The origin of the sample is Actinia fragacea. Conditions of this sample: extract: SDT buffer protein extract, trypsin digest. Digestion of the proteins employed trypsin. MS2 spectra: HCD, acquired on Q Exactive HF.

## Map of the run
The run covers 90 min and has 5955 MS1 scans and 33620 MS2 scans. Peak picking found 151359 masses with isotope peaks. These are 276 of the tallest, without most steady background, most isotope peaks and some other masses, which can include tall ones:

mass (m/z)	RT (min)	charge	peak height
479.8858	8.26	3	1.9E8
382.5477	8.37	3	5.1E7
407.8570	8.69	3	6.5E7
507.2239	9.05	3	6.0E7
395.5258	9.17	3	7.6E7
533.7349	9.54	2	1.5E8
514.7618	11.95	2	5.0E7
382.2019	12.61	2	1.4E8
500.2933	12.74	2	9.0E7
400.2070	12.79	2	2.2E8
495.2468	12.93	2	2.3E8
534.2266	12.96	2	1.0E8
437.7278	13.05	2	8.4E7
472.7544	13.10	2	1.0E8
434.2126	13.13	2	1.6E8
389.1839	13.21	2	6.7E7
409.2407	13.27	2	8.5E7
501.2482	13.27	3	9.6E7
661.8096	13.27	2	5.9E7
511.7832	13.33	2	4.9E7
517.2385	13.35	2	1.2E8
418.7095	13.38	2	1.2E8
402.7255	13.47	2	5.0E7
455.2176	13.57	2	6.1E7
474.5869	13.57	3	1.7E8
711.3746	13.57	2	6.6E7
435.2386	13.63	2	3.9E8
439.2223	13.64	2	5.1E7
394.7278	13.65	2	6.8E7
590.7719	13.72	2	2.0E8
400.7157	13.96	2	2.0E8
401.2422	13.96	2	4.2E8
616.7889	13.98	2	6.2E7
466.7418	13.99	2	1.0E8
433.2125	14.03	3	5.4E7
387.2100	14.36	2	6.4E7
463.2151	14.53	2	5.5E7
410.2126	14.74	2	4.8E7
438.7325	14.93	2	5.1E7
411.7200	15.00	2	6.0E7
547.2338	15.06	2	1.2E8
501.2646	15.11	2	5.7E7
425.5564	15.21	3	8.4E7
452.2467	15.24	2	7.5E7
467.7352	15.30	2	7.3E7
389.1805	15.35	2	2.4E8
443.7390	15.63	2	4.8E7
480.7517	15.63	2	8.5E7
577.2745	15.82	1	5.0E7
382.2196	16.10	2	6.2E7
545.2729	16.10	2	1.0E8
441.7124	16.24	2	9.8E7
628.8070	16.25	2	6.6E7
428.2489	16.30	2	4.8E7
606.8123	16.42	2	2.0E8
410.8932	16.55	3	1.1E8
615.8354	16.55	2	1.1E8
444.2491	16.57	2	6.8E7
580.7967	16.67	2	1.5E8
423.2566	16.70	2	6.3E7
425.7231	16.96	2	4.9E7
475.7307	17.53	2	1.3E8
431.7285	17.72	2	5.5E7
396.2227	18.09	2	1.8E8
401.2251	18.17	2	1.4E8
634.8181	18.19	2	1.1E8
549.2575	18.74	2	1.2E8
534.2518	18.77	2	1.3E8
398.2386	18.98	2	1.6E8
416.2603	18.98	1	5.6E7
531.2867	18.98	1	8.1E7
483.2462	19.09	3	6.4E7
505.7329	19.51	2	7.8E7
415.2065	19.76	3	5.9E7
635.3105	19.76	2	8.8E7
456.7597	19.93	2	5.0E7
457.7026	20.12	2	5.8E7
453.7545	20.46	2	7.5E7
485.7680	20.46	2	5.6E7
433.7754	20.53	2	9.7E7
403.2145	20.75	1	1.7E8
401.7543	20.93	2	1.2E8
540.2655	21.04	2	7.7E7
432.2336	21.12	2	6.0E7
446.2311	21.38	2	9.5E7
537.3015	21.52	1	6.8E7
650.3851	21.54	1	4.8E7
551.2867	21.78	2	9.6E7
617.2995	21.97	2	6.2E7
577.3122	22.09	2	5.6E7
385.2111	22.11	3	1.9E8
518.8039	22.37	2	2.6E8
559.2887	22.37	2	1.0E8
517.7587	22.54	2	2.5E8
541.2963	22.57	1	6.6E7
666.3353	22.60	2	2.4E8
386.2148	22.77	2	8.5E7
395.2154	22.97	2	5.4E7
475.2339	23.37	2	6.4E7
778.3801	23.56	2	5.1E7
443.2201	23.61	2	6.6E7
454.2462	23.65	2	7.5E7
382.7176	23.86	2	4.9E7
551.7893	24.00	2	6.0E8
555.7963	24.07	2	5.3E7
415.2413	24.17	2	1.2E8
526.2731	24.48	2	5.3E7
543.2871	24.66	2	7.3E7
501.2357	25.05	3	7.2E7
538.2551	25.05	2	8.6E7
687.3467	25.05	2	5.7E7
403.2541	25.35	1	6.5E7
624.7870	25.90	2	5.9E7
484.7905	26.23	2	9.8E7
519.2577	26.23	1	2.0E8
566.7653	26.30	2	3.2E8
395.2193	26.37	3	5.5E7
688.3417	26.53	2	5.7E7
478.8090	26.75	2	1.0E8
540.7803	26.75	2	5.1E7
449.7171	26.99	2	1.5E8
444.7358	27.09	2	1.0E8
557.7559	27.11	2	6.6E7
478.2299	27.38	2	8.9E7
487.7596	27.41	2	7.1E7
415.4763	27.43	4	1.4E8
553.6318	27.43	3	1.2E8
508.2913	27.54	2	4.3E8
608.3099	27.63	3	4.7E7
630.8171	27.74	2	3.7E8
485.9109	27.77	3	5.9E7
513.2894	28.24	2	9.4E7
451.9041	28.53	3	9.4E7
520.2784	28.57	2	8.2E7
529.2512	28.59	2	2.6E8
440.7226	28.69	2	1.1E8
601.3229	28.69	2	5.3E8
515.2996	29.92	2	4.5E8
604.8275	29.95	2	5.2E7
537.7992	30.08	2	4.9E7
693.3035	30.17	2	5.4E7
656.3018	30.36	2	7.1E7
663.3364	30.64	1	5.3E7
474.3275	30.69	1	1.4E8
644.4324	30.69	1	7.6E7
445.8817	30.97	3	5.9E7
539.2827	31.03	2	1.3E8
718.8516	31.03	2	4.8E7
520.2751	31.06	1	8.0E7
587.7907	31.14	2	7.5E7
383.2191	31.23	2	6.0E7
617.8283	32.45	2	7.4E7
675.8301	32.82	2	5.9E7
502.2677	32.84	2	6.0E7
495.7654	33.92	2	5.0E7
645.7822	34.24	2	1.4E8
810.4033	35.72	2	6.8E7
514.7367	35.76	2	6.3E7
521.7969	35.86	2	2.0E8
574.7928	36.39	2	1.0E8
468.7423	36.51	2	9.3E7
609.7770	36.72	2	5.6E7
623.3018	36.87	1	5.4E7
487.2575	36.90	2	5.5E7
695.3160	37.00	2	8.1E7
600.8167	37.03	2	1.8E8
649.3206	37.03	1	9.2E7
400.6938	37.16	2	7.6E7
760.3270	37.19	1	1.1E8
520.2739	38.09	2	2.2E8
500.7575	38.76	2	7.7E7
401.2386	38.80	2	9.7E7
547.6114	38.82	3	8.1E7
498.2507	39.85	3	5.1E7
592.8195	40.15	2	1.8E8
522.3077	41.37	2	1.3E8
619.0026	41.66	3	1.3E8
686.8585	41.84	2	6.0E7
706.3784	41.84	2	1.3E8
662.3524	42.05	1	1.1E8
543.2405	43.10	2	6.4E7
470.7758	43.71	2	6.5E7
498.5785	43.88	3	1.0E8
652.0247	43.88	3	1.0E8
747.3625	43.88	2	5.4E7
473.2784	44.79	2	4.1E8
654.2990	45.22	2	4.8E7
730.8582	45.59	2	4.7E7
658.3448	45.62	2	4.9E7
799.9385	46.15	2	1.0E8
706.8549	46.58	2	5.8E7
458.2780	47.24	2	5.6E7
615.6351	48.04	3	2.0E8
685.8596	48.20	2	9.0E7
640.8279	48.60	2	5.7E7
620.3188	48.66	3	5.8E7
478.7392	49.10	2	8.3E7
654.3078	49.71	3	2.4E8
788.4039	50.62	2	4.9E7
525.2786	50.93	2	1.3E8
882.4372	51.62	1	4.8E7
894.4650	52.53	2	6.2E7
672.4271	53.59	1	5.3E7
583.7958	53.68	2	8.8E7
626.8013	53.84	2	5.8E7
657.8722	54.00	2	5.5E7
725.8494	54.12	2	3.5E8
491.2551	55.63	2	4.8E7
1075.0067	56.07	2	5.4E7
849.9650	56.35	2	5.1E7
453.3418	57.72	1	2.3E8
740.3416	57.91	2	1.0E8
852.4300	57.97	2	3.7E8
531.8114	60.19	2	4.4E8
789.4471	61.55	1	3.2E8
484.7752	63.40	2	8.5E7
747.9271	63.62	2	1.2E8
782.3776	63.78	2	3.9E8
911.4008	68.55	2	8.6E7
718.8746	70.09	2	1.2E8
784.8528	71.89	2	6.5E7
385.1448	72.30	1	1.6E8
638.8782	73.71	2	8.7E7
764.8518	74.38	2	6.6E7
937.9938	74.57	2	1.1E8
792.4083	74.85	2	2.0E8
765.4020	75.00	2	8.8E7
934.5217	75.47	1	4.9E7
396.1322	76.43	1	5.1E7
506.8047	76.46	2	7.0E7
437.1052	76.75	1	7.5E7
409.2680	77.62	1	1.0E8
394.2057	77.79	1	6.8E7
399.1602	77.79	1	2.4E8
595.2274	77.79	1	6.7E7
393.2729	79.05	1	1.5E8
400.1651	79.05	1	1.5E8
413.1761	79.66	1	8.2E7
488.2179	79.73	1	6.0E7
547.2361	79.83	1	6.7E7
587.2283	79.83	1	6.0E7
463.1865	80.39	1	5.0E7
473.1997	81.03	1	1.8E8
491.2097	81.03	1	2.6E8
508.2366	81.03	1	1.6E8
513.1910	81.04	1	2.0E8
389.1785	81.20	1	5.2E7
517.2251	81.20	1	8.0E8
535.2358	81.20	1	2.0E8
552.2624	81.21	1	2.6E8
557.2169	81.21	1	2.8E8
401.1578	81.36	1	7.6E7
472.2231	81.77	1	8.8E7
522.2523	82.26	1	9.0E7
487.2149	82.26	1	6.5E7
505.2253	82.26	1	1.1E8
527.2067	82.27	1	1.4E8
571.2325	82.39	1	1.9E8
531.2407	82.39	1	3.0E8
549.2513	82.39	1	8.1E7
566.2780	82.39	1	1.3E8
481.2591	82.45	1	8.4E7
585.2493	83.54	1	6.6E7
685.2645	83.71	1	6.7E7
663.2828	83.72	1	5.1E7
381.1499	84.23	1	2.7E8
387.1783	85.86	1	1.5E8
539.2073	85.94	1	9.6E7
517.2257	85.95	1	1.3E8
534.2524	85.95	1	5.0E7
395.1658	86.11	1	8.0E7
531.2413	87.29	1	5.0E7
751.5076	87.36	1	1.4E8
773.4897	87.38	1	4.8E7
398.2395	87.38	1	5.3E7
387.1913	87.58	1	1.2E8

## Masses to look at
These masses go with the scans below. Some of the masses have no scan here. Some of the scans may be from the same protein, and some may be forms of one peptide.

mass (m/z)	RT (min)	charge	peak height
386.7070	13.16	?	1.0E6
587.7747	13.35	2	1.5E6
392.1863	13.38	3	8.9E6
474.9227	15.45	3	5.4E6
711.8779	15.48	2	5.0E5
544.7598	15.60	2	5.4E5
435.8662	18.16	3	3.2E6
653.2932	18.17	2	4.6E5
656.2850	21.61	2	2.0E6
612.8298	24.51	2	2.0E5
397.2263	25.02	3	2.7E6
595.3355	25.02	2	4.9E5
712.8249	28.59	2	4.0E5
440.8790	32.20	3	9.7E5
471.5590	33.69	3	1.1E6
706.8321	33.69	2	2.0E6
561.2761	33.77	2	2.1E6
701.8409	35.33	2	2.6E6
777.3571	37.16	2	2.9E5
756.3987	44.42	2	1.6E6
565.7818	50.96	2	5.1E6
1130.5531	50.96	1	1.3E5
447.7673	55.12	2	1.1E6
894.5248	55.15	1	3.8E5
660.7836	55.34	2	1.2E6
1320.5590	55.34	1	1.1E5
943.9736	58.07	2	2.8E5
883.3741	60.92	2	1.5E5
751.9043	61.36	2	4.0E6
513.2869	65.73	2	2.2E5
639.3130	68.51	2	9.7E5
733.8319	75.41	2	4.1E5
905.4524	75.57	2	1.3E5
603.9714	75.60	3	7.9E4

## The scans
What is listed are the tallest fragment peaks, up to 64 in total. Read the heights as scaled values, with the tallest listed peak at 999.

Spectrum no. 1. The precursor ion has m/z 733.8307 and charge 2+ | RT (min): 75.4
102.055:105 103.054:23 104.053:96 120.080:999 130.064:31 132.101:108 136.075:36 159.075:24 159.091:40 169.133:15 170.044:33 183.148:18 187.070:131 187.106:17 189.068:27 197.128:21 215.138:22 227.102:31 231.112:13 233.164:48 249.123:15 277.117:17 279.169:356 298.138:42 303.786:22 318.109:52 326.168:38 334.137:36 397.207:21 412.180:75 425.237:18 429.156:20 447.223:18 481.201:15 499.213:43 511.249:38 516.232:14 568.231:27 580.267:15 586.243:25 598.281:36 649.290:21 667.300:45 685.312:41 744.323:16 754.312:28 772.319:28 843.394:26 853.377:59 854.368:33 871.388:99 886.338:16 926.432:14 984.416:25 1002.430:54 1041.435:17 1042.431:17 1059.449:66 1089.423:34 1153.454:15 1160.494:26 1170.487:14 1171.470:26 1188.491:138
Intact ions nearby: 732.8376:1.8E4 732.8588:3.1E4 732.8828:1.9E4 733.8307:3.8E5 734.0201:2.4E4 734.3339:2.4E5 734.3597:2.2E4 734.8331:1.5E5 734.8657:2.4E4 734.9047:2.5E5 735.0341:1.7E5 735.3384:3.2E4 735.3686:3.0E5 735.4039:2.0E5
Possible sequences:
1. VPEANSSWMGEFI	0.98
From: Acetyltransferase component of pyruvate dehydrogenase complex (LOC116297632, A0A6P8I1U6, Actinia tenebrosa)
Peak annotations:
132.101,y1
279.169,y2
197.128,b2
326.168,b3
397.207,b4
511.249,b5
598.281,b6
685.312,b7
871.388,b8
1002.430,b9
1059.449,b10
1188.491,b11
447.223,y4-H2O
580.267,b6-H2O
667.300,b7-H2O
853.377,b8-H2O
854.368,b8-NH3
984.416,b9-H2O
1041.435,b10-H2O
1042.431,b10-NH3
1170.487,b11-H2O
1171.470,b11-NH3
169.133,a2
843.394,a8
1160.494,a11
159.075,int. GE-CO
187.070,int. GE
189.068,int. MG
227.102,int. PE
249.123,int. EF-CO
277.117,int. EF
298.138,int. PEA
318.109,int. MGE
334.137,int. GEF
412.180,int. PEAN
499.213,int. PEANS
586.243,int. PEANSS
102.055,E immonium
104.053,M immonium
120.080,F immonium
159.091,W immonium

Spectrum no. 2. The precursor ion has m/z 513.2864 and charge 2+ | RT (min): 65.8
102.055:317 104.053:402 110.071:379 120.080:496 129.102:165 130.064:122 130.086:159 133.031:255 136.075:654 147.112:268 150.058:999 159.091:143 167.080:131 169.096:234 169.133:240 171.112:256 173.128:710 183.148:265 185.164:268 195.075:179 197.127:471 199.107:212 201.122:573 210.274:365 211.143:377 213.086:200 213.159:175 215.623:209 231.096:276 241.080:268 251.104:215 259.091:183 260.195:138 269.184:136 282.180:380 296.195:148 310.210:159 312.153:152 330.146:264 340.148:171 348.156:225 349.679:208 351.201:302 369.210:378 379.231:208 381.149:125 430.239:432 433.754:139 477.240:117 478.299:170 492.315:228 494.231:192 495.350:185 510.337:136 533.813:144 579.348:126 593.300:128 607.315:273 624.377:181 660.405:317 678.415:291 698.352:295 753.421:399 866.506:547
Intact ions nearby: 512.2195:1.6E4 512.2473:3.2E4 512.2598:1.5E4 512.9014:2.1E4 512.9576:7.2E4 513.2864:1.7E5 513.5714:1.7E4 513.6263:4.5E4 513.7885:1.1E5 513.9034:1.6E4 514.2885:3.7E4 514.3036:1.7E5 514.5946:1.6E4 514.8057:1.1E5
Possible sequences:
1. VPLPALSPTM	0.99
From: Acetyltransferase component of pyruvate dehydrogenase complex (LOC116297632, A0A6P8I1U6, Actinia tenebrosa)
Peak annotations:
150.058,y1
251.104,y2
348.156,y3
197.127,b2
310.210,b3
478.299,b5
678.415,b7
330.146,y3-H2O
698.352,y7-H2O
660.405,b7-H2O
169.133,a2
282.180,int. LPA
369.210,int. PALS
379.231,int. PLPA
492.315,int. PLPAL
579.348,int. PLPALS
104.053,M immonium

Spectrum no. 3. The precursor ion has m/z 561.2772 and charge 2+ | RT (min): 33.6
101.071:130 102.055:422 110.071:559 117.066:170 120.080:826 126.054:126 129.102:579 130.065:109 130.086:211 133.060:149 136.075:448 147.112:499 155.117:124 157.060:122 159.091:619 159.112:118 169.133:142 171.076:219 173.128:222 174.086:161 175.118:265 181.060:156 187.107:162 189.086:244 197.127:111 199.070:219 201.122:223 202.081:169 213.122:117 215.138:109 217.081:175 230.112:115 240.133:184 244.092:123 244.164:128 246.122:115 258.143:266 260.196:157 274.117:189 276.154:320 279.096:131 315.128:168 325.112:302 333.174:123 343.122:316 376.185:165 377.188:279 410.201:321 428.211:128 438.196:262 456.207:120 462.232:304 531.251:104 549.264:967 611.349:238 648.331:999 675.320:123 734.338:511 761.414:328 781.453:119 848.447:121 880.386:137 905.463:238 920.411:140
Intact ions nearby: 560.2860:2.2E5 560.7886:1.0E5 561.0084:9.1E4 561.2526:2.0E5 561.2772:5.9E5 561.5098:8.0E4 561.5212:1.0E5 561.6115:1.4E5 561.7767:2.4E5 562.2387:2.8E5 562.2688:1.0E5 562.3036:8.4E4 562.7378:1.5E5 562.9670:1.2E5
Possible sequences:
1. ESGSIVSWEK	0.99
From: Acetyltransferase component of pyruvate dehydrogenase complex (LOC116297632, A0A6P8I1U6, Actinia tenebrosa)
Peak annotations:
147.112,y1
276.154,y2
462.232,y3
549.264,y4
648.331,y5
761.414,y6
848.447,y7
905.463,y8
217.081,b2
129.102,y1-H2O
130.086,y1-NH3
258.143,y2-H2O
531.251,y4-H2O
199.070,b2-H2O
343.122,b4-H2O
456.207,b5-H2O
102.055,a1
189.086,a2
159.112,int. VS-CO
173.128,int. SI-CO
187.107,int. VS
201.122,int. SI
246.122,int. SW-CO
274.117,int. SW
159.091,W immonium

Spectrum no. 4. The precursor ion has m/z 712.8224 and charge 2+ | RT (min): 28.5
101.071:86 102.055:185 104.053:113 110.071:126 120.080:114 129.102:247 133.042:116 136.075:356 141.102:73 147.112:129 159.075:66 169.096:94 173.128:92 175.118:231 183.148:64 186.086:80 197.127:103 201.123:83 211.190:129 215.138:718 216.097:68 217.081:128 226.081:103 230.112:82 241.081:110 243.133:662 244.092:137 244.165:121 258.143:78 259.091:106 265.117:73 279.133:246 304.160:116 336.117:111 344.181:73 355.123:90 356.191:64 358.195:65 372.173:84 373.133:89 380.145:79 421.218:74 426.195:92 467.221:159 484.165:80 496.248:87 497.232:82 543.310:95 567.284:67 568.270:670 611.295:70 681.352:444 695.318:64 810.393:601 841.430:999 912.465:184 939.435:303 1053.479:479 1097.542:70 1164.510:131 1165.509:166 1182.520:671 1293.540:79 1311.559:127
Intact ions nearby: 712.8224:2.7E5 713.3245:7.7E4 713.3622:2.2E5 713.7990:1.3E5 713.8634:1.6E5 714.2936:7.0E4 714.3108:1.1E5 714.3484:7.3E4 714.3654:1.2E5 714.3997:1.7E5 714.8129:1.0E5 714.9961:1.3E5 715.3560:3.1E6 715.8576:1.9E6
Possible sequences:
1. LEENEEITYER	0.90
From: Tropomyosin-2-like (LOC116301538, A0A6P8IIC1, Actinia tenebrosa)
Peak annotations:
175.118,y1
304.160,y2
467.221,y3
568.270,y4
681.352,y5
810.393,y6
939.435,y7
1053.479,y8
1182.520,y9
1311.559,y10
243.133,b2
372.173,b3
1164.510,y9-H2O
1293.540,y10-H2O
215.138,a2
344.181,a3
216.097,int. EN-CO
226.081,int. EN-H2O
241.081,int. EE-H2O
244.092,int. EN
259.091,int. EE
265.117,int. TY
355.123,int. EEN-H2O
373.133,int. EEN
102.055,E immonium
136.075,Y immonium
1165.509,y9-H2O 13C

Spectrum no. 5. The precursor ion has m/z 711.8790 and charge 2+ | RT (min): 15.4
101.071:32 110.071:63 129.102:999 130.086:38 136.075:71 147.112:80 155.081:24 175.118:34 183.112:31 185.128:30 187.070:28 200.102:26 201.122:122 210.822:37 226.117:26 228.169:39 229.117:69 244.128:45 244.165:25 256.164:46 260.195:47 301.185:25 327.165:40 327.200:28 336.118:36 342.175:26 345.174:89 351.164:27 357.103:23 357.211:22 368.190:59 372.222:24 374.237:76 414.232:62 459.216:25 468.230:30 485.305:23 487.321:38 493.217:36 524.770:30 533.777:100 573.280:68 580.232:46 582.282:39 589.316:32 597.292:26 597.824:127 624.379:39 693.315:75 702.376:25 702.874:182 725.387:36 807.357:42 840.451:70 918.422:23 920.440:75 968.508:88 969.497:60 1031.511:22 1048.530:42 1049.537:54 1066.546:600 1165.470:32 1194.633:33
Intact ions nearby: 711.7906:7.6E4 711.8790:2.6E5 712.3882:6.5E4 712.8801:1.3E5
Possible sequences:
1. EVKPESEHINLK	0.99
From: Small ubiquitin-related modifier (LOC116302933, A0A6P8IMG7, Actinia tenebrosa)
Peak annotations:
147.112,y1
260.195,y2
374.237,y3
487.321,y4
624.379,y5
840.451,y7
969.497,y8
1066.546,y9
533.777,y9++
1194.633,y10
597.824,y10++
229.117,b2
357.211,b3
582.282,b10++
129.102,y1-H2O
130.086,y1-NH3
1048.530,y9-H2O
524.770,y9-H2O++
589.316,y10-NH3++
918.422,b8-H2O
1031.511,b9-H2O
573.280,b10-H2O++
201.122,a2
702.874,prec-H2O++
228.169,int. VK
580.232,int. PESEH
693.315,int. PESEHI
110.071,H immonium
1049.537,y9-H2O 13C

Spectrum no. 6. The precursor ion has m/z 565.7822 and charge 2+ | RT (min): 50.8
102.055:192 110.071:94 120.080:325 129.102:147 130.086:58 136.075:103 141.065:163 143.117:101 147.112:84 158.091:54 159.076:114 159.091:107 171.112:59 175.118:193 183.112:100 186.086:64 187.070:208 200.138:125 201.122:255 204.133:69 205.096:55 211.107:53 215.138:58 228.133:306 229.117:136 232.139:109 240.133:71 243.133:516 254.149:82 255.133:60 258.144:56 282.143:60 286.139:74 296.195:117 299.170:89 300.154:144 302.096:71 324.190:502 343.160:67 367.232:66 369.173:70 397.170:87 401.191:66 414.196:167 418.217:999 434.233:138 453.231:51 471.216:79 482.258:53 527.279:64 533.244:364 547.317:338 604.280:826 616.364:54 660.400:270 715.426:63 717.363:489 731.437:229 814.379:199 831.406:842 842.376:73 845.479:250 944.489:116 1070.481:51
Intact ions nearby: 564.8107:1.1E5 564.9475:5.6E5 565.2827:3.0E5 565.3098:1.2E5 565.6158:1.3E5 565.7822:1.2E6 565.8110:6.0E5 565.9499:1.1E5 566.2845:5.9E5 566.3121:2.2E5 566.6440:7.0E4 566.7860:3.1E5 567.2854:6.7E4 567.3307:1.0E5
Possible sequences:
1. ADINLADWGR	0.99
From: Adenosylhomocysteinase (LOC116299112, A0A6P8I4X0, Actinia tenebrosa)
Peak annotations:
175.118,y1
232.139,y2
418.217,y3
533.244,y4
604.280,y5
717.363,y6
831.406,y7
944.489,y8
187.070,b2
300.154,b3
414.196,b4
527.279,b5
158.091,y1-NH3
401.191,y3-NH3
814.379,y7-NH3
282.143,b3-H2O
397.170,b4-NH3
159.076,a2
200.138,int. IN-CO
201.122,int. DI-CO
228.133,int. IN
229.117,int. DI
299.170,int. NLA
343.160,int. DIN
159.091,W immonium

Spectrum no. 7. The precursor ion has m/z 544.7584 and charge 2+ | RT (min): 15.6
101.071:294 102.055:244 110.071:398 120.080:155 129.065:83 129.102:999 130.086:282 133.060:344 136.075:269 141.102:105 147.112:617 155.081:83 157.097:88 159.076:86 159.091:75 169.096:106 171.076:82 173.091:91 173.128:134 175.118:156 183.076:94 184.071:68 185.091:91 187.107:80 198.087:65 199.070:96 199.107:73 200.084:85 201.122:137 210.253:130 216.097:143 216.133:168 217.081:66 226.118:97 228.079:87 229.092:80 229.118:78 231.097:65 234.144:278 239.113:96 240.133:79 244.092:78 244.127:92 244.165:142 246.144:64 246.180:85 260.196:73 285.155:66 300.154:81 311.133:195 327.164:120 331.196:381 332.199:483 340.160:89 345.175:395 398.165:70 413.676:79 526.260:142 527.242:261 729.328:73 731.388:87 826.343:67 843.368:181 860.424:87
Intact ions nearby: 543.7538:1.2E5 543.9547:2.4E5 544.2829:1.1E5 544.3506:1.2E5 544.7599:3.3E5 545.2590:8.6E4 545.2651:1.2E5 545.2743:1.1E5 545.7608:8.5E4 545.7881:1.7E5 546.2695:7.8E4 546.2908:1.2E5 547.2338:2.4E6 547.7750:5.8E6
Possible sequences:
1. TTHFQNNLN	0.65
2. none of these	0.35
From: Endothelin-converting enzyme homolog isoform X1 (LOC116305239, A0A6P8IYD3, Actinia tenebrosa), if the peptide is right
Peak annotations:
133.060,y1
246.144,y2
340.160,b3
729.328,b6
843.368,b7
229.118,y2-NH3
185.091,b2-H2O
826.343,b7-NH3
413.676,b7-NH3++
101.071,Q immonium
110.071,H immonium
120.080,F immonium

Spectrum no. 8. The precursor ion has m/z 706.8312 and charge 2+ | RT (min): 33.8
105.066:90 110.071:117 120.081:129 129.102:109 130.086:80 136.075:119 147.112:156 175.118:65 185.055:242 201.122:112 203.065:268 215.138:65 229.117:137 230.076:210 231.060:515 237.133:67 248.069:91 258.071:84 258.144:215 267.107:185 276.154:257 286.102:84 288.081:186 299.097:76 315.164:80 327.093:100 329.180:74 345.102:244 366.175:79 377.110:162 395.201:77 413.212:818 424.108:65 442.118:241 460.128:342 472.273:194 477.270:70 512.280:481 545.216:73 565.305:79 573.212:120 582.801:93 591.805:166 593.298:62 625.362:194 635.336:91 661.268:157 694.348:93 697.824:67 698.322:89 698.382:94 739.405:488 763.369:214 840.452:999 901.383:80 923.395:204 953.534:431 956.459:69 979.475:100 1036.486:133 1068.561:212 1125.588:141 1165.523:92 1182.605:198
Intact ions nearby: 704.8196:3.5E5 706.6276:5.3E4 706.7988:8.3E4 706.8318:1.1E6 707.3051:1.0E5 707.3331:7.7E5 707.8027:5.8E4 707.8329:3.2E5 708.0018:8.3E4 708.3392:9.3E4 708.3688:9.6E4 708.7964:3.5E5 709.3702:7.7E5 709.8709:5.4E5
Possible sequences:
1. DDGGDLTNIVHEK	0.99
From: Adenosylhomocysteinase (LOC116299112, A0A6P8I4X0, Actinia tenebrosa)
Peak annotations:
147.112,y1
276.154,y2
413.212,y3
512.280,y4
625.362,y5
739.405,y6
840.452,y7
953.534,y8
477.270,y8++
1068.561,y9
1125.588,y10
1182.605,y11
591.805,y11++
231.060,b2
288.081,b3
345.102,b4
460.128,b5
573.212,b6
901.383,b9
129.102,y1-H2O
130.086,y1-NH3
258.144,y2-H2O
395.201,y3-H2O
582.801,y11-H2O++
327.093,b4-H2O
442.118,b5-H2O
203.065,a2
545.216,a6
697.824,prec-H2O++
698.322,prec-NH3++
201.122,int. DL-CO
215.138,int. LT
229.117,int. DL
230.076,int. DGG
237.133,int. VH
267.107,int. HE
329.180,int. LTN
366.175,int. VHE
110.071,H immonium

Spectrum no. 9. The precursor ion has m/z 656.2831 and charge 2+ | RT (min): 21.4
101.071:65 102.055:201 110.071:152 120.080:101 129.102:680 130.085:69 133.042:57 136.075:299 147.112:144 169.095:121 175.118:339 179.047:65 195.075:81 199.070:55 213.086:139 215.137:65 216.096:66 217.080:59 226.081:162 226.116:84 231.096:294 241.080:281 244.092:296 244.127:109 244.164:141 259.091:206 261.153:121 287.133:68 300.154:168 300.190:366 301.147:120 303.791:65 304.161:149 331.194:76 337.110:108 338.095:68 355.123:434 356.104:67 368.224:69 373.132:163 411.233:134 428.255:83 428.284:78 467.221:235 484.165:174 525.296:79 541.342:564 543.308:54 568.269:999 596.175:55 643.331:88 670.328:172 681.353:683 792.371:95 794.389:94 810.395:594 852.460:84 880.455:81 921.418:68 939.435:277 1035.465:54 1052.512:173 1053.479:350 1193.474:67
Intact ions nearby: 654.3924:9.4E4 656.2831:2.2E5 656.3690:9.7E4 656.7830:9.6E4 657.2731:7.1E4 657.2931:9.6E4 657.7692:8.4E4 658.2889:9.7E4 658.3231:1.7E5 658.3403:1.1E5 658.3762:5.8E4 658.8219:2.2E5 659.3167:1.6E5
Compared with scan 4, the neutral mass is about 113.08 Da lighter. The peaks in common include scan 4's y1, y2, y3, y4, y5, y6, y7 and y8. Moved by the same mass: that scan's b3 to 259.091 (b2 here).
Possible sequences:
1. EENEEITYER	0.99
From: Tropomyosin-2-like (LOC116301538, A0A6P8IIC1, Actinia tenebrosa)
Peak annotations:
175.118,y1
304.161,y2
467.221,y3
568.269,y4
681.353,y5
810.395,y6
939.435,y7
1053.479,y8
259.091,b2
373.132,b3
287.133,y2-NH3
921.418,y7-H2O
1035.465,y8-H2O
241.080,b2-H2O
355.123,b3-H2O
356.104,b3-NH3
484.165,b4-H2O
102.055,a1
231.096,a2
215.137,int. IT
216.096,int. EN-CO
226.081,int. EN-H2O
244.092,int. EN
136.075,Y immonium

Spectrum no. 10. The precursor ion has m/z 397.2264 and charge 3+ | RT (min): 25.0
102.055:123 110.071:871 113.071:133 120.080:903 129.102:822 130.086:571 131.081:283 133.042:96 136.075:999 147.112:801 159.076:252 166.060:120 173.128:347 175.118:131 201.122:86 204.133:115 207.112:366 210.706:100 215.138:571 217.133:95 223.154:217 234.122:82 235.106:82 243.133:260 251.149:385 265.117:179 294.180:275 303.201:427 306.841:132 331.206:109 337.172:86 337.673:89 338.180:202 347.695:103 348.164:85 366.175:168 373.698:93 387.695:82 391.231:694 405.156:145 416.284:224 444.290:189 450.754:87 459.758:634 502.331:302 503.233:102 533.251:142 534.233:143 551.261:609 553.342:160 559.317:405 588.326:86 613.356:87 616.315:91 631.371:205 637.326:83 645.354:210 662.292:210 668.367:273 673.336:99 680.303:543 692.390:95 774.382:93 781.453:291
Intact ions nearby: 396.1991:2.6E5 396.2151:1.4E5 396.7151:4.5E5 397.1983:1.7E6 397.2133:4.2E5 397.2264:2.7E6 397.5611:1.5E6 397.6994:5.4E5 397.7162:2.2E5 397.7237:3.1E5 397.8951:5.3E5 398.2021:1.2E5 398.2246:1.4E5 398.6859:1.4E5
Possible sequences:
1. ASLHLDHLGVK	0.99
From: Adenosylhomocysteinase (LOC116299112, A0A6P8I4X0, Actinia tenebrosa)
Peak annotations:
147.112,y1
303.201,y3
416.284,y4
553.342,y5
668.367,y6
781.453,y7
391.231,y7++
459.758,y8++
306.841,y8+++
159.076,b2
637.326,b6
774.382,b7
387.695,b7++
129.102,y1-H2O
130.086,y1-NH3
450.754,y8-H2O++
131.081,a2
338.180,int. SLH
366.175,int. HLD
503.233,int. HLDH
110.071,H immonium

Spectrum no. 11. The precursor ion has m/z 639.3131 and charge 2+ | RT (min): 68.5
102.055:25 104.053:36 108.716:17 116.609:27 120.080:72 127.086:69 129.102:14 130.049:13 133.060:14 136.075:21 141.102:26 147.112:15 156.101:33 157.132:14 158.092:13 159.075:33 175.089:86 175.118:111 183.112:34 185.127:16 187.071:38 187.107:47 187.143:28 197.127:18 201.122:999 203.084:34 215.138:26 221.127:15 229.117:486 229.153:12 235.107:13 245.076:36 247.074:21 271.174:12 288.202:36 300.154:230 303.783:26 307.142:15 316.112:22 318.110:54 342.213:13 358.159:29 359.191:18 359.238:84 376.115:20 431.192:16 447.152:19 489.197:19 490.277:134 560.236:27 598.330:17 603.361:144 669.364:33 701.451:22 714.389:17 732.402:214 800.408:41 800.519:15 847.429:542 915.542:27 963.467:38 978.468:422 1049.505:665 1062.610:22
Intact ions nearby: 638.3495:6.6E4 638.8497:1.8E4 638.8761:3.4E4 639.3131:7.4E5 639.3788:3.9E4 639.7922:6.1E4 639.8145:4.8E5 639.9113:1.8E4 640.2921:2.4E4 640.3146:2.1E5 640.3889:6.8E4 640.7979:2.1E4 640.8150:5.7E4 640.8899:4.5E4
Possible sequences:
1. DIAMDELMAIR	0.99
From: Acetyltransferase component of pyruvate dehydrogenase complex (LOC116297632, A0A6P8I1U6, Actinia tenebrosa)
Peak annotations:
175.118,y1
288.202,y2
359.238,y3
490.277,y4
603.361,y5
732.402,y6
847.429,y7
978.468,y8
1049.505,y9
229.117,b2
300.154,b3
431.192,b4
158.092,y1-NH3
271.174,y2-NH3
342.213,y3-NH3
714.389,y6-H2O
201.122,a2
157.132,int. IA-CO
175.089,int. AM-CO
185.127,int. IA
203.084,int. AM
245.076,int. DE
247.074,int. MD
318.110,int. AMD
358.159,int. DEL
376.115,int. MDE
447.152,int. AMDE
489.197,int. MDEL
102.055,E immonium
104.053,M immonium

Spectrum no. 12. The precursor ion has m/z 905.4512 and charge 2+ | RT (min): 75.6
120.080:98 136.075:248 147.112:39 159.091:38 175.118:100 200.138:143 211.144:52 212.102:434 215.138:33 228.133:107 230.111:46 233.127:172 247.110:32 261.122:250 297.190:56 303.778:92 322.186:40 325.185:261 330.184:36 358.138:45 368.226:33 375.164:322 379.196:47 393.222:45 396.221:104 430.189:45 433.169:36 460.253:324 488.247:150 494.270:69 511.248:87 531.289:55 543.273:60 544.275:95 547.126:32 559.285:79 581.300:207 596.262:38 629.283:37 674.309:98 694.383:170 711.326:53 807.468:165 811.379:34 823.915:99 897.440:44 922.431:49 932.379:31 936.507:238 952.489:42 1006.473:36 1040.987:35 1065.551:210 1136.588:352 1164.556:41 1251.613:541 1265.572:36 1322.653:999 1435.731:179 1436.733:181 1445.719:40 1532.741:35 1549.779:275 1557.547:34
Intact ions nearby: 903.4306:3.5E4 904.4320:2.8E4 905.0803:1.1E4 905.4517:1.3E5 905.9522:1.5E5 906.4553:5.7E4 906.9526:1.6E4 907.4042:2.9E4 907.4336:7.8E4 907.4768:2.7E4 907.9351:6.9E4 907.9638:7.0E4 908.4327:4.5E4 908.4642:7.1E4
Possible sequences:
1. YPNIADAEELLSTAFR	0.99
From: Uncharacterized protein LOC116306116 (LOC116306116, A0A6P8IXB5, Actinia tenebrosa)
Peak annotations:
175.118,y1
322.186,y2
393.222,y3
494.270,y4
581.300,y5
694.383,y6
807.468,y7
936.507,y8
1065.551,y9
1136.588,y10
1251.613,y11
1322.653,y12
1435.731,y13
1549.779,y14
823.915,y15++
261.122,b2
375.164,b3
488.247,b4
559.285,b5
674.309,b6
1532.741,y14-NH3
358.138,b3-NH3
233.127,a2
460.253,a4
531.289,a5
200.138,int. NI-CO
212.102,int. PN
228.133,int. NI
325.185,int. PNI
396.221,int. PNIA
511.248,int. PNIAD
120.080,F immonium
136.075,Y immonium
1436.733,y13 13C

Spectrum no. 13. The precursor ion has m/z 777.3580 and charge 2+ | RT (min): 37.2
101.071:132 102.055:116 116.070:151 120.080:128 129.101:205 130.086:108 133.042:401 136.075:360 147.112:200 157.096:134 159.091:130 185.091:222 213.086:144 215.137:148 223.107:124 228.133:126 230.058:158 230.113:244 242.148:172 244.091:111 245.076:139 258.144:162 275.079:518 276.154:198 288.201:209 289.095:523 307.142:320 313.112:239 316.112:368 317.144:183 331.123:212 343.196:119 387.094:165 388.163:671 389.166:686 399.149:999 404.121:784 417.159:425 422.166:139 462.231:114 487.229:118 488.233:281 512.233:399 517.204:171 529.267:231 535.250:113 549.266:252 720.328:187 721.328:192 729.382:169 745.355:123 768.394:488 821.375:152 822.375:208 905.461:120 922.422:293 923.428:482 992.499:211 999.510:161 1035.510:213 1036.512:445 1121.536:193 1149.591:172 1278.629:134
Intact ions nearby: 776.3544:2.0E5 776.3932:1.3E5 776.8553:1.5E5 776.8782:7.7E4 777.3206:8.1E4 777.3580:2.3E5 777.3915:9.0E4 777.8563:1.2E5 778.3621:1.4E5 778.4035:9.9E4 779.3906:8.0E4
Relative to scan 3, this peptide measures about 432.16 Da heavier. Shared peaks include that scan's y1, y2, y3, y4 and y8.
Possible sequences:
1. SPTM[Oxidation]ESGSIVSWEK	0.90
From: Acetyltransferase component of pyruvate dehydrogenase complex (LOC116297632, A0A6P8I1U6, Actinia tenebrosa)
Peak annotations:
147.112,y1
276.154,y2
462.231,y3
549.266,y4
905.461,y8
992.499,y9
1121.536,y10
185.091,b2
129.101,y1-H2O
130.086,y1-NH3
157.096,a2
258.144,a3
745.355,prec-CH4SO++
102.055,E immonium
159.091,W immonium

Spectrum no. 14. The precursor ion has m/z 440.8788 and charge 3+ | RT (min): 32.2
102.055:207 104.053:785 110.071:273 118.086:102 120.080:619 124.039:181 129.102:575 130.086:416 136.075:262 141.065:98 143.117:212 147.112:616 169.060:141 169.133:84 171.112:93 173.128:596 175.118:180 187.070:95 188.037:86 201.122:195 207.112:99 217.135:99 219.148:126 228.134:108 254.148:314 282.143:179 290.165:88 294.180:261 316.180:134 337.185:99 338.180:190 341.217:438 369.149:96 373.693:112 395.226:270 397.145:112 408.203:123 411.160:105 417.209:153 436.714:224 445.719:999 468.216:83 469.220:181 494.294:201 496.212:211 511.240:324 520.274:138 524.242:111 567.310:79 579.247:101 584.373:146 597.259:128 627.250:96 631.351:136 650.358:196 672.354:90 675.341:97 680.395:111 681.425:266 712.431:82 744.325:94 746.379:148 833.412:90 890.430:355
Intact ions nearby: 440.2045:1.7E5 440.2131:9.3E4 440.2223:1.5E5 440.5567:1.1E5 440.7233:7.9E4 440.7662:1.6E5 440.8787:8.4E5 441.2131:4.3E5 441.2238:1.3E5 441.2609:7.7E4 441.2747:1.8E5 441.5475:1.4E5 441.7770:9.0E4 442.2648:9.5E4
Possible sequences:
1. EGIMGSDHVTFK	0.99
From: Aldose 1-epimerase (LOC116296960, A0A6P8I8F7, Actinia tenebrosa)
Peak annotations:
147.112,y1
294.180,y2
395.226,y3
494.294,y4
631.351,y5
316.180,y5++
746.379,y6
373.693,y6++
833.412,y7
417.209,y7++
890.430,y8
445.719,y8++
511.240,y9++
187.070,b2
129.102,y1-H2O
130.086,y1-NH3
408.203,y7-H2O++
436.714,y8-H2O++
169.060,b2-H2O
282.143,b3-H2O
102.055,a1
143.117,int. GI-CO
171.112,int. GI
173.128,int. VT-CO
201.122,int. VT
338.180,int. HVT
397.145,int. GSDH
104.053,M immonium
110.071,H immonium
120.080,F immonium

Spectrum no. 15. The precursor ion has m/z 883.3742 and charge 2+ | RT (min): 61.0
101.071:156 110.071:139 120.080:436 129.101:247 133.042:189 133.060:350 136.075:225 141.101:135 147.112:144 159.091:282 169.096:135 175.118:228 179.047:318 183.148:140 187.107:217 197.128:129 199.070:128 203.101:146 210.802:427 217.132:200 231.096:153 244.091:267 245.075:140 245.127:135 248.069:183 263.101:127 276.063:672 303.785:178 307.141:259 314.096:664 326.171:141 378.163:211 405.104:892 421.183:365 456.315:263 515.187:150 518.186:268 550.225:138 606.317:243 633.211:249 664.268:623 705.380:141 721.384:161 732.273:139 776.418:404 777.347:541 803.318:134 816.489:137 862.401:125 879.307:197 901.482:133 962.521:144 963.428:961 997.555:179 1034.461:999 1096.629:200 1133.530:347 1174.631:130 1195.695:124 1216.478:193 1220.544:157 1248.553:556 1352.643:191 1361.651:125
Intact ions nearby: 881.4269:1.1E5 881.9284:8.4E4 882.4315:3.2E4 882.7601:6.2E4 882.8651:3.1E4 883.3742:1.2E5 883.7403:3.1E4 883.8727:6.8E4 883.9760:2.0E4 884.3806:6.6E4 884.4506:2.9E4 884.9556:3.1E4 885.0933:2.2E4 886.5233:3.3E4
Possible sequences:
1. DC[Carbamidomethyl]EIDVAWLNENC[Carbamidomethyl]K	0.99
From: Adenosylhomocysteinase (LOC116299112, A0A6P8I4X0, Actinia tenebrosa)
Peak annotations:
147.112,y1
307.141,y2
421.183,y3
550.225,y4
664.268,y5
777.347,y6
963.428,y7
1034.461,y8
1133.530,y9
1248.553,y10
1361.651,y11
276.063,b2
405.104,b3
518.186,b4
633.211,b5
732.273,b6
803.318,b7
129.101,y1-H2O
248.069,a2
244.091,int. NE
133.042,C(cam) immonium
159.091,W immonium

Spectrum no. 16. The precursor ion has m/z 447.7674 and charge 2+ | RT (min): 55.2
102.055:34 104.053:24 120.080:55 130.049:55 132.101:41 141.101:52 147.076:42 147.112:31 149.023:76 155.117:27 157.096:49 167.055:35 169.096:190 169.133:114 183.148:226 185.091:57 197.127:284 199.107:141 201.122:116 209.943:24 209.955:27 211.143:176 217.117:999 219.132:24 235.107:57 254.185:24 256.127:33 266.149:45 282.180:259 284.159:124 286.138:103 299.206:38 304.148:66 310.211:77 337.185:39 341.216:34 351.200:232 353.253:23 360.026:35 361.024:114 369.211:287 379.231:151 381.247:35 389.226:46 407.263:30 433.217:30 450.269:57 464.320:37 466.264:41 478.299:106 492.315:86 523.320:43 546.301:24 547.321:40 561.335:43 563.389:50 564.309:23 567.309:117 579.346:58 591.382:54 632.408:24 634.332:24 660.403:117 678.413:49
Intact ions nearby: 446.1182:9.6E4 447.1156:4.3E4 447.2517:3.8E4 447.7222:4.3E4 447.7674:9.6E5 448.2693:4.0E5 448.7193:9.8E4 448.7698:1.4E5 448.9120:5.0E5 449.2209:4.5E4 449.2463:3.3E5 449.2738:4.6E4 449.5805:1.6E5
Against scan 2, this peptide measures about 131.04 Da lighter. Recurring here: scan 2's b2, b3, b5 and b7. Shifted by that mass: that scan's y3 to 217.117 (y2 here).
Possible sequences:
1. VPLPALSPT	0.99
From: Acetyltransferase component of pyruvate dehydrogenase complex (LOC116297632, A0A6P8I1U6, Actinia tenebrosa)
Peak annotations:
217.117,y2
304.148,y3
197.127,b2
310.211,b3
407.263,b4
478.299,b5
591.382,b6
678.413,b7
102.055,y1-H2O
199.107,y2-H2O
286.138,y3-H2O
567.309,y6-H2O
660.403,b7-H2O
169.133,a2
563.389,a6
282.180,int. LPA
369.211,int. PALS
379.231,int. PLPA
466.264,int. PALSP
492.315,int. PLPAL
579.346,int. PLPALS

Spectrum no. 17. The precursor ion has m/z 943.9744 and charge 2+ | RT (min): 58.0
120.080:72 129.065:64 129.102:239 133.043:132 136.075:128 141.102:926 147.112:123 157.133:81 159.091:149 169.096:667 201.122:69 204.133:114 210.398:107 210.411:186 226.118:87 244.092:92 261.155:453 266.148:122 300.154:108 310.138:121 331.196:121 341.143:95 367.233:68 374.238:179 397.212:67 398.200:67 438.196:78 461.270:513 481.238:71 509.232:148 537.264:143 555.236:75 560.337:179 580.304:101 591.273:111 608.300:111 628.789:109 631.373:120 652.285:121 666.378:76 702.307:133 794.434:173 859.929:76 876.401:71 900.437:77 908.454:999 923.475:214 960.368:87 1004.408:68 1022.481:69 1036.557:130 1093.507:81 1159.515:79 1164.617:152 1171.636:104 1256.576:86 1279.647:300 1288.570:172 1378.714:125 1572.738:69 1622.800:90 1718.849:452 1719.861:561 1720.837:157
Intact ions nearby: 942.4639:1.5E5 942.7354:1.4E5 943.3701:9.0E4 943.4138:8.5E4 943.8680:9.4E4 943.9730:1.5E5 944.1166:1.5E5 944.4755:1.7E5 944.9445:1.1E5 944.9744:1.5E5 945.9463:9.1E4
Possible sequences:
1. APPDQVDQLEYAVSIGGK	0.99
From: Aminopeptidase (LOC116295370, A0A6P8I2F1, Actinia tenebrosa)
Peak annotations:
147.112,y1
204.133,y2
261.155,y3
374.238,y4
461.270,y5
560.337,y6
631.373,y7
794.434,y8
923.475,y9
1036.557,y10
1164.617,y11
1279.647,y12
1378.714,y13
1718.849,y16
859.929,y16++
908.454,y17++
169.096,b2
266.148,b3
509.232,b5
608.300,b6
1093.507,b10
1256.576,b11
129.102,y1-H2O
591.273,b6-NH3
141.102,a2
481.238,a5
580.304,a6
201.122,int. SI
244.092,int. DQ
310.138,int. PPD
341.143,int. PDQ
438.196,int. PPDQ
537.264,int. PPDQV
555.236,int. PDQVD
136.075,Y immonium
1719.861,y16 13C

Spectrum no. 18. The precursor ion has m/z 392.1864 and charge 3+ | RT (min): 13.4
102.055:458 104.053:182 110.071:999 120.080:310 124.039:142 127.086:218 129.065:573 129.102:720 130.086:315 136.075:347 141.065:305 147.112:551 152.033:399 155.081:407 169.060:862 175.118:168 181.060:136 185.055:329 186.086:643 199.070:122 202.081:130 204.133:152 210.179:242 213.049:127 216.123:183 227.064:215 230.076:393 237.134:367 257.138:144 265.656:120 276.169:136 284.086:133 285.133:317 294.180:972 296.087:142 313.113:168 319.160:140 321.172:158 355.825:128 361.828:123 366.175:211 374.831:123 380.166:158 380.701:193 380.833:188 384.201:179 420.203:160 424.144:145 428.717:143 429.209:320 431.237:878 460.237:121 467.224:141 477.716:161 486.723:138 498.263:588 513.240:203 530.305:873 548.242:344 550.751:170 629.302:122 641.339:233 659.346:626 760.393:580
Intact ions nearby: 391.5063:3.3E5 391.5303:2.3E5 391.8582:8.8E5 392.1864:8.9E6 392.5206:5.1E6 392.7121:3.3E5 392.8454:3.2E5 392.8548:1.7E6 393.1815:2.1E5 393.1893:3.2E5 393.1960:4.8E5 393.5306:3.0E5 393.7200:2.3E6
Possible sequences:
1. GQDNTEVHFK	0.99
From: Small ubiquitin-related modifier (LOC116302933, A0A6P8IMG7, Actinia tenebrosa)
Peak annotations:
147.112,y1
294.180,y2
431.237,y3
216.123,y3++
530.305,y4
265.656,y4++
659.346,y5
760.393,y6
380.701,y6++
186.086,b2
129.102,y1-H2O
130.086,y1-NH3
276.169,y2-H2O
641.339,y5-H2O
321.172,y5-H2O++
428.717,y7-H2O++
429.209,y7-NH3++
486.723,y8-NH3++
550.751,y9-NH3++
169.060,b2-NH3
284.086,b3-NH3
202.081,int. DN-CO
230.076,int. DN
237.134,int. VH
257.138,int. HF-CO
285.133,int. HF
366.175,int. EVH
384.201,int. VHF
467.224,int. TEVH
513.240,int. EVHF
102.055,E immonium
110.071,H immonium
120.080,F immonium

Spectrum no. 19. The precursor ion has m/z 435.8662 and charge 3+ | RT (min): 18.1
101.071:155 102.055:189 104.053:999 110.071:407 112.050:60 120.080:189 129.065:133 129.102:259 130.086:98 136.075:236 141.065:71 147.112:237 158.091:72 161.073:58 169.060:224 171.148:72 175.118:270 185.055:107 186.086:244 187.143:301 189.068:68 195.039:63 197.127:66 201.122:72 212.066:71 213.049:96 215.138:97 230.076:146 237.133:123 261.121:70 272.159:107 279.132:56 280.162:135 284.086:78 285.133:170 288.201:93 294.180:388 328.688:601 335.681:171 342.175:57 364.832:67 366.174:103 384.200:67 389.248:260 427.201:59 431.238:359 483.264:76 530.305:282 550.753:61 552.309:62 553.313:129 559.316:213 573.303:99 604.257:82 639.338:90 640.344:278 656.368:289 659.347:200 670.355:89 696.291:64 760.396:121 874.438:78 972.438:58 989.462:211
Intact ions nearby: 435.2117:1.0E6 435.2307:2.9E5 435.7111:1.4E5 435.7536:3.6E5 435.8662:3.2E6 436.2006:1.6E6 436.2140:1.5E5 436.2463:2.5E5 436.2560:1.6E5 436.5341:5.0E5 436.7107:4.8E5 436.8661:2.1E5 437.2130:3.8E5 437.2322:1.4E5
Compared with scan 18, the neutral mass is about 131.04 Da heavier. The peaks in common include scan 18's y1, y2, y3, y4, y5 and y6.
Possible sequences:
1. MGQDNTEVHFK	0.99
From: Small ubiquitin-related modifier (LOC116302933, A0A6P8IMG7, Actinia tenebrosa)
Peak annotations:
147.112,y1
294.180,y2
431.238,y3
530.305,y4
659.347,y5
760.396,y6
874.438,y7
989.462,y8
189.068,b2
129.102,y1-H2O
130.086,y1-NH3
972.438,y8-NH3
550.753,y9-NH3++
161.073,a2
366.174,int. EVH
384.200,int. VHF
101.071,Q immonium
102.055,E immonium
104.053,M immonium
110.071,H immonium
120.080,F immonium

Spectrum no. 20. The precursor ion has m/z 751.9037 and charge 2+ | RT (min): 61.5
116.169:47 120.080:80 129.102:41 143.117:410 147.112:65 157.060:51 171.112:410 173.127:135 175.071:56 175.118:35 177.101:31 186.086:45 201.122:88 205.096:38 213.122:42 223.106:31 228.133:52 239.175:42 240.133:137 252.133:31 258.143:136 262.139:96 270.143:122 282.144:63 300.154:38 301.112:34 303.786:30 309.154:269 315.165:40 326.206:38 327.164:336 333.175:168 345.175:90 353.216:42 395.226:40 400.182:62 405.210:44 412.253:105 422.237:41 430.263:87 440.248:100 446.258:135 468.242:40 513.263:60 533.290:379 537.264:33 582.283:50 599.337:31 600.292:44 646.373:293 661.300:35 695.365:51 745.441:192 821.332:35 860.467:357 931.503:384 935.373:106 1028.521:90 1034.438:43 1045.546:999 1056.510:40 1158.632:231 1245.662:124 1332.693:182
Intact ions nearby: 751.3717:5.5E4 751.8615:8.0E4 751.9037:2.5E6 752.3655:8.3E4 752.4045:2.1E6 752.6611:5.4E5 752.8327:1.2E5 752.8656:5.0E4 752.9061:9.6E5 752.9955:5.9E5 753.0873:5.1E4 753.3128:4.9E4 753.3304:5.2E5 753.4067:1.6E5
Possible sequences:
1. GLSSINADVLSLADK	0.99
From: Acetyltransferase component of pyruvate dehydrogenase complex (LOC116297632, A0A6P8I1U6, Actinia tenebrosa)
Peak annotations:
147.112,y1
262.139,y2
333.175,y3
446.258,y4
533.290,y5
646.373,y6
745.441,y7
860.467,y8
931.503,y9
1045.546,y10
1158.632,y11
1245.662,y12
1332.693,y13
171.112,b2
258.143,b3
345.175,b4
129.102,y1-H2O
315.165,y3-H2O
1028.521,y10-NH3
240.133,b3-H2O
327.164,b4-H2O
440.248,b5-H2O
143.117,a2
157.060,int. SS-H2O
173.127,int. LS-CO
175.071,int. SS
186.086,int. NA
201.122,int. LS
228.133,int. IN
300.154,int. LAD
301.112,int. NAD
400.182,int. NADV

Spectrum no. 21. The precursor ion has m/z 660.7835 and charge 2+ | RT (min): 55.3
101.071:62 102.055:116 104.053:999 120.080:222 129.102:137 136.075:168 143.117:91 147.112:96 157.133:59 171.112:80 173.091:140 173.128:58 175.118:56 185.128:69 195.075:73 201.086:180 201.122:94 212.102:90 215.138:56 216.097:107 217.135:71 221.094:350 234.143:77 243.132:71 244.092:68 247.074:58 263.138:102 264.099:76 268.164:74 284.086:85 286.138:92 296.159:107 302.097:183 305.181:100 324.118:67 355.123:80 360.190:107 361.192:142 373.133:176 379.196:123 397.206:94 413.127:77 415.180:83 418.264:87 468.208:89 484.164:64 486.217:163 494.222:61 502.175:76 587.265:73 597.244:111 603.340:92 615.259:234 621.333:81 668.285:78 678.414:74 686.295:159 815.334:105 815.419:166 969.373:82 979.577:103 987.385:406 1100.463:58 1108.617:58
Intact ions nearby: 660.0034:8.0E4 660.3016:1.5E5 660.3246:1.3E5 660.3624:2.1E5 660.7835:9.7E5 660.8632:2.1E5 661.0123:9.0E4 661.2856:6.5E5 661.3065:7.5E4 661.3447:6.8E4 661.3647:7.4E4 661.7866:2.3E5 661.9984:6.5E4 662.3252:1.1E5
Possible sequences:
1. AEGDELAEGDLMA	0.99
From: Acetyltransferase component of pyruvate dehydrogenase complex (LOC116297632, A0A6P8I1U6, Actinia tenebrosa)
Peak annotations:
221.094,y2
201.086,b2
373.133,b4
502.175,b5
615.259,b6
686.295,b7
815.334,b8
987.385,b10
1100.463,b11
355.123,b4-H2O
484.164,b5-H2O
597.244,b6-H2O
668.285,b7-H2O
969.373,b10-H2O
173.091,a2
587.265,a6
157.133,int. LA-CO
185.128,int. LA
215.138,int. EL-CO
243.132,int. EL
284.086,int. EGD-H2O
286.138,int. GDL
302.097,int. EGD
415.180,int. GDEL
102.055,E immonium
104.053,M immonium

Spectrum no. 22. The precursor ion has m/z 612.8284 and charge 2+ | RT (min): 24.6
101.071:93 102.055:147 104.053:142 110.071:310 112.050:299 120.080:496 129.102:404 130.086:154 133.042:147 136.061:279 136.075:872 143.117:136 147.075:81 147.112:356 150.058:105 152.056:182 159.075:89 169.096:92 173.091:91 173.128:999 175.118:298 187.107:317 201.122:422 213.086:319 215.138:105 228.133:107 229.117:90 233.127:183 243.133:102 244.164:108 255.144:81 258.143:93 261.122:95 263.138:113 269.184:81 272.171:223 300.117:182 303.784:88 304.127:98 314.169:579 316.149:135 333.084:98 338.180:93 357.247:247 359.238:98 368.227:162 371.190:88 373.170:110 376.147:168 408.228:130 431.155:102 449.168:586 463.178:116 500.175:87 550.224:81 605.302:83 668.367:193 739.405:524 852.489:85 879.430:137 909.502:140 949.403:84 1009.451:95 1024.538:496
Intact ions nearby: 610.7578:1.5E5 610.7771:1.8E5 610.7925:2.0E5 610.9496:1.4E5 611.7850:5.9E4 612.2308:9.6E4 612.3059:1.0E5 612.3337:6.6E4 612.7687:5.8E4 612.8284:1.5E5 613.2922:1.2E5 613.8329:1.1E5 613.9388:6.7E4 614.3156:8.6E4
Possible sequences:
1. SLDGLASSHPIK	0.99
From: Aminopeptidase (LOC116295370, A0A6P8I2F1, Actinia tenebrosa)
Peak annotations:
147.112,y1
357.247,y3
668.367,y6
739.405,y7
852.489,y8
909.502,y9
1024.538,y10
201.122,b2
316.149,b3
373.170,b4
129.102,y1-H2O
130.086,y1-NH3
173.128,a2
110.071,H immonium

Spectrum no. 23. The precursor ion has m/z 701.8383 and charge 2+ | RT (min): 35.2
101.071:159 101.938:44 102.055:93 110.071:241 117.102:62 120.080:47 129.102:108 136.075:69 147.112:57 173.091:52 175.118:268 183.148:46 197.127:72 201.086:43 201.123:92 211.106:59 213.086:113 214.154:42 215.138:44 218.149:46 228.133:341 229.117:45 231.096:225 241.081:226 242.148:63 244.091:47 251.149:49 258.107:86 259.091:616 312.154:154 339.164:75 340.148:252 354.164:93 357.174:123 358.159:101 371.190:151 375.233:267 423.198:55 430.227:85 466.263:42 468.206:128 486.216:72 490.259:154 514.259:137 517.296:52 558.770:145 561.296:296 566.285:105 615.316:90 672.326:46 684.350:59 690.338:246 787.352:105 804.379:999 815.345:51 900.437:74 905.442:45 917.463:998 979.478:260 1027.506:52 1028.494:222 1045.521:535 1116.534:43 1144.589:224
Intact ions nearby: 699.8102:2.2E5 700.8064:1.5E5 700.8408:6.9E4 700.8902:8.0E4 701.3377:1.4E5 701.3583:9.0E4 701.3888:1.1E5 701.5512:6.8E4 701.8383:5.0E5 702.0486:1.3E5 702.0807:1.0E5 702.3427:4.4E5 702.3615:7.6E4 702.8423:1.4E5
Possible sequences:
1. EEVQLNEADSLR	0.99
From: Tropomyosin-2-like (LOC116301538, A0A6P8IIC1, Actinia tenebrosa)
Peak annotations:
175.118,y1
375.233,y3
490.259,y4
561.296,y5
690.338,y6
804.379,y7
917.463,y8
1045.521,y9
1144.589,y10
259.091,b2
358.159,b3
486.216,b4
672.326,y6-H2O
787.352,y7-NH3
900.437,y8-NH3
1027.506,y9-H2O
1028.494,y9-NH3
514.259,y9-H2O++
241.081,b2-H2O
340.148,b3-H2O
468.206,b4-H2O
102.055,a1
231.096,a2
173.091,int. EA-CO
201.086,int. EA
201.123,int. SL
211.106,int. EV-H2O
214.154,int. QL-CO
228.133,int. VQ
229.117,int. EV
242.148,int. QL
244.091,int. NE
339.164,int. EVQ-H2O
357.174,int. EVQ
101.071,Q immonium

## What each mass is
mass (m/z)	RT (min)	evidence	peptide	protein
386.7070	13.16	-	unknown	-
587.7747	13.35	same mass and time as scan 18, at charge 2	GQDNTEVHFK	Small ubiquitin-related modifier (A0A6P8IMG7)
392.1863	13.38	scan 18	GQDNTEVHFK	Small ubiquitin-related modifier (A0A6P8IMG7)
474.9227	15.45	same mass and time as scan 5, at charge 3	EVKPESEHINLK	Small ubiquitin-related modifier (A0A6P8IMG7)
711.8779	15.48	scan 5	EVKPESEHINLK	Small ubiquitin-related modifier (A0A6P8IMG7)
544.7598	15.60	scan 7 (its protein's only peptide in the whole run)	TTHFQNNLN (uncertain)	Endothelin-converting enzyme homolog isoform X1 (A0A6P8IYD3), if the peptide is right (rests on one peptide)
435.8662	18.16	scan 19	MGQDNTEVHFK	Small ubiquitin-related modifier (A0A6P8IMG7)
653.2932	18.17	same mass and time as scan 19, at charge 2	MGQDNTEVHFK	Small ubiquitin-related modifier (A0A6P8IMG7)
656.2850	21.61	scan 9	EENEEITYER	Tropomyosin-2-like (A0A6P8IIC1)
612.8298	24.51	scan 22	SLDGLASSHPIK	Aminopeptidase (A0A6P8I2F1)
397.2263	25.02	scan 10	ASLHLDHLGVK	Adenosylhomocysteinase (A0A6P8I4X0)
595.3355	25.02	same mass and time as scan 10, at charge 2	ASLHLDHLGVK	Adenosylhomocysteinase (A0A6P8I4X0)
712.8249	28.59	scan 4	LEENEEITYER	Tropomyosin-2-like (A0A6P8IIC1)
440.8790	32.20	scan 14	EGIMGSDHVTFK	Aldose 1-epimerase (A0A6P8I8F7)
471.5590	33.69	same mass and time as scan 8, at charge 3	DDGGDLTNIVHEK	Adenosylhomocysteinase (A0A6P8I4X0)
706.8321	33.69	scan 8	DDGGDLTNIVHEK	Adenosylhomocysteinase (A0A6P8I4X0)
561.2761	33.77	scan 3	ESGSIVSWEK	Acetyltransferase component of pyruvate dehydrogenase complex (A0A6P8I1U6)
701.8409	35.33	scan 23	EEVQLNEADSLR	Tropomyosin-2-like (A0A6P8IIC1)
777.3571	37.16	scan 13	SPTM[Oxidation]ESGSIVSWEK	Acetyltransferase component of pyruvate dehydrogenase complex (A0A6P8I1U6)
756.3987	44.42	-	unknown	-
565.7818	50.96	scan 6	ADINLADWGR	Adenosylhomocysteinase (A0A6P8I4X0)
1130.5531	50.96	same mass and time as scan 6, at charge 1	ADINLADWGR	Adenosylhomocysteinase (A0A6P8I4X0)
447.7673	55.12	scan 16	VPLPALSPT	Acetyltransferase component of pyruvate dehydrogenase complex (A0A6P8I1U6)
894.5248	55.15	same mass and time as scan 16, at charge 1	VPLPALSPT	Acetyltransferase component of pyruvate dehydrogenase complex (A0A6P8I1U6)
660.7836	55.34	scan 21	AEGDELAEGDLMA	Acetyltransferase component of pyruvate dehydrogenase complex (A0A6P8I1U6)
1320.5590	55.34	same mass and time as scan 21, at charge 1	AEGDELAEGDLMA	Acetyltransferase component of pyruvate dehydrogenase complex (A0A6P8I1U6)
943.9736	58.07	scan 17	APPDQVDQLEYAVSIGGK	Aminopeptidase (A0A6P8I2F1)
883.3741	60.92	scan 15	DC[Carbamidomethyl]EIDVAWLNENC[Carbamidomethyl]K	Adenosylhomocysteinase (A0A6P8I4X0)
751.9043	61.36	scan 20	GLSSINADVLSLADK	Acetyltransferase component of pyruvate dehydrogenase complex (A0A6P8I1U6)
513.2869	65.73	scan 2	VPLPALSPTM	Acetyltransferase component of pyruvate dehydrogenase complex (A0A6P8I1U6)
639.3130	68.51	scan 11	DIAMDELMAIR	Acetyltransferase component of pyruvate dehydrogenase complex (A0A6P8I1U6)
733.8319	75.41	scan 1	VPEANSSWMGEFI	Acetyltransferase component of pyruvate dehydrogenase complex (A0A6P8I1U6)
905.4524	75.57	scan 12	YPNIADAEELLSTAFR	Uncharacterized protein LOC116306116 (A0A6P8IXB5)
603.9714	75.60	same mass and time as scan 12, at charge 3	YPNIADAEELLSTAFR	Uncharacterized protein LOC116306116 (A0A6P8IXB5)

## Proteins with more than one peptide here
- Scans 1, 2, 3, 11, 13, 16, 20 and 21: 8 peptides of Acetyltransferase component of pyruvate dehydrogenase complex (LOC116297632, A0A6P8I1U6, Actinia tenebrosa). These scans cover residues 72-104, 301-311, 341-353 and 383-397 of its 498 residues.
- Scans 4, 9 and 23: 3 peptides of Tropomyosin-2-like (LOC116301538, A0A6P8IIC1, Actinia tenebrosa). These scans cover residues 38-49 and 167-177 of its 245 residues.
- Scans 5, 18 and 19: 3 peptides of Small ubiquitin-related modifier (LOC116302933, A0A6P8IMG7, Actinia tenebrosa). These scans cover residues 7-18 and 20-30 of its 91 residues.
- Scans 6, 8, 10 and 15: 4 peptides of Adenosylhomocysteinase (LOC116299112, A0A6P8I4X0, Actinia tenebrosa). These scans cover residues 12-21, 133-145, 306-319 and 397-407 of its 434 residues.
- Scans 17 and 22: 2 peptides of Aminopeptidase (LOC116295370, A0A6P8I2F1, Actinia tenebrosa). These scans cover residues 317-334 and 435-446 of its 912 residues.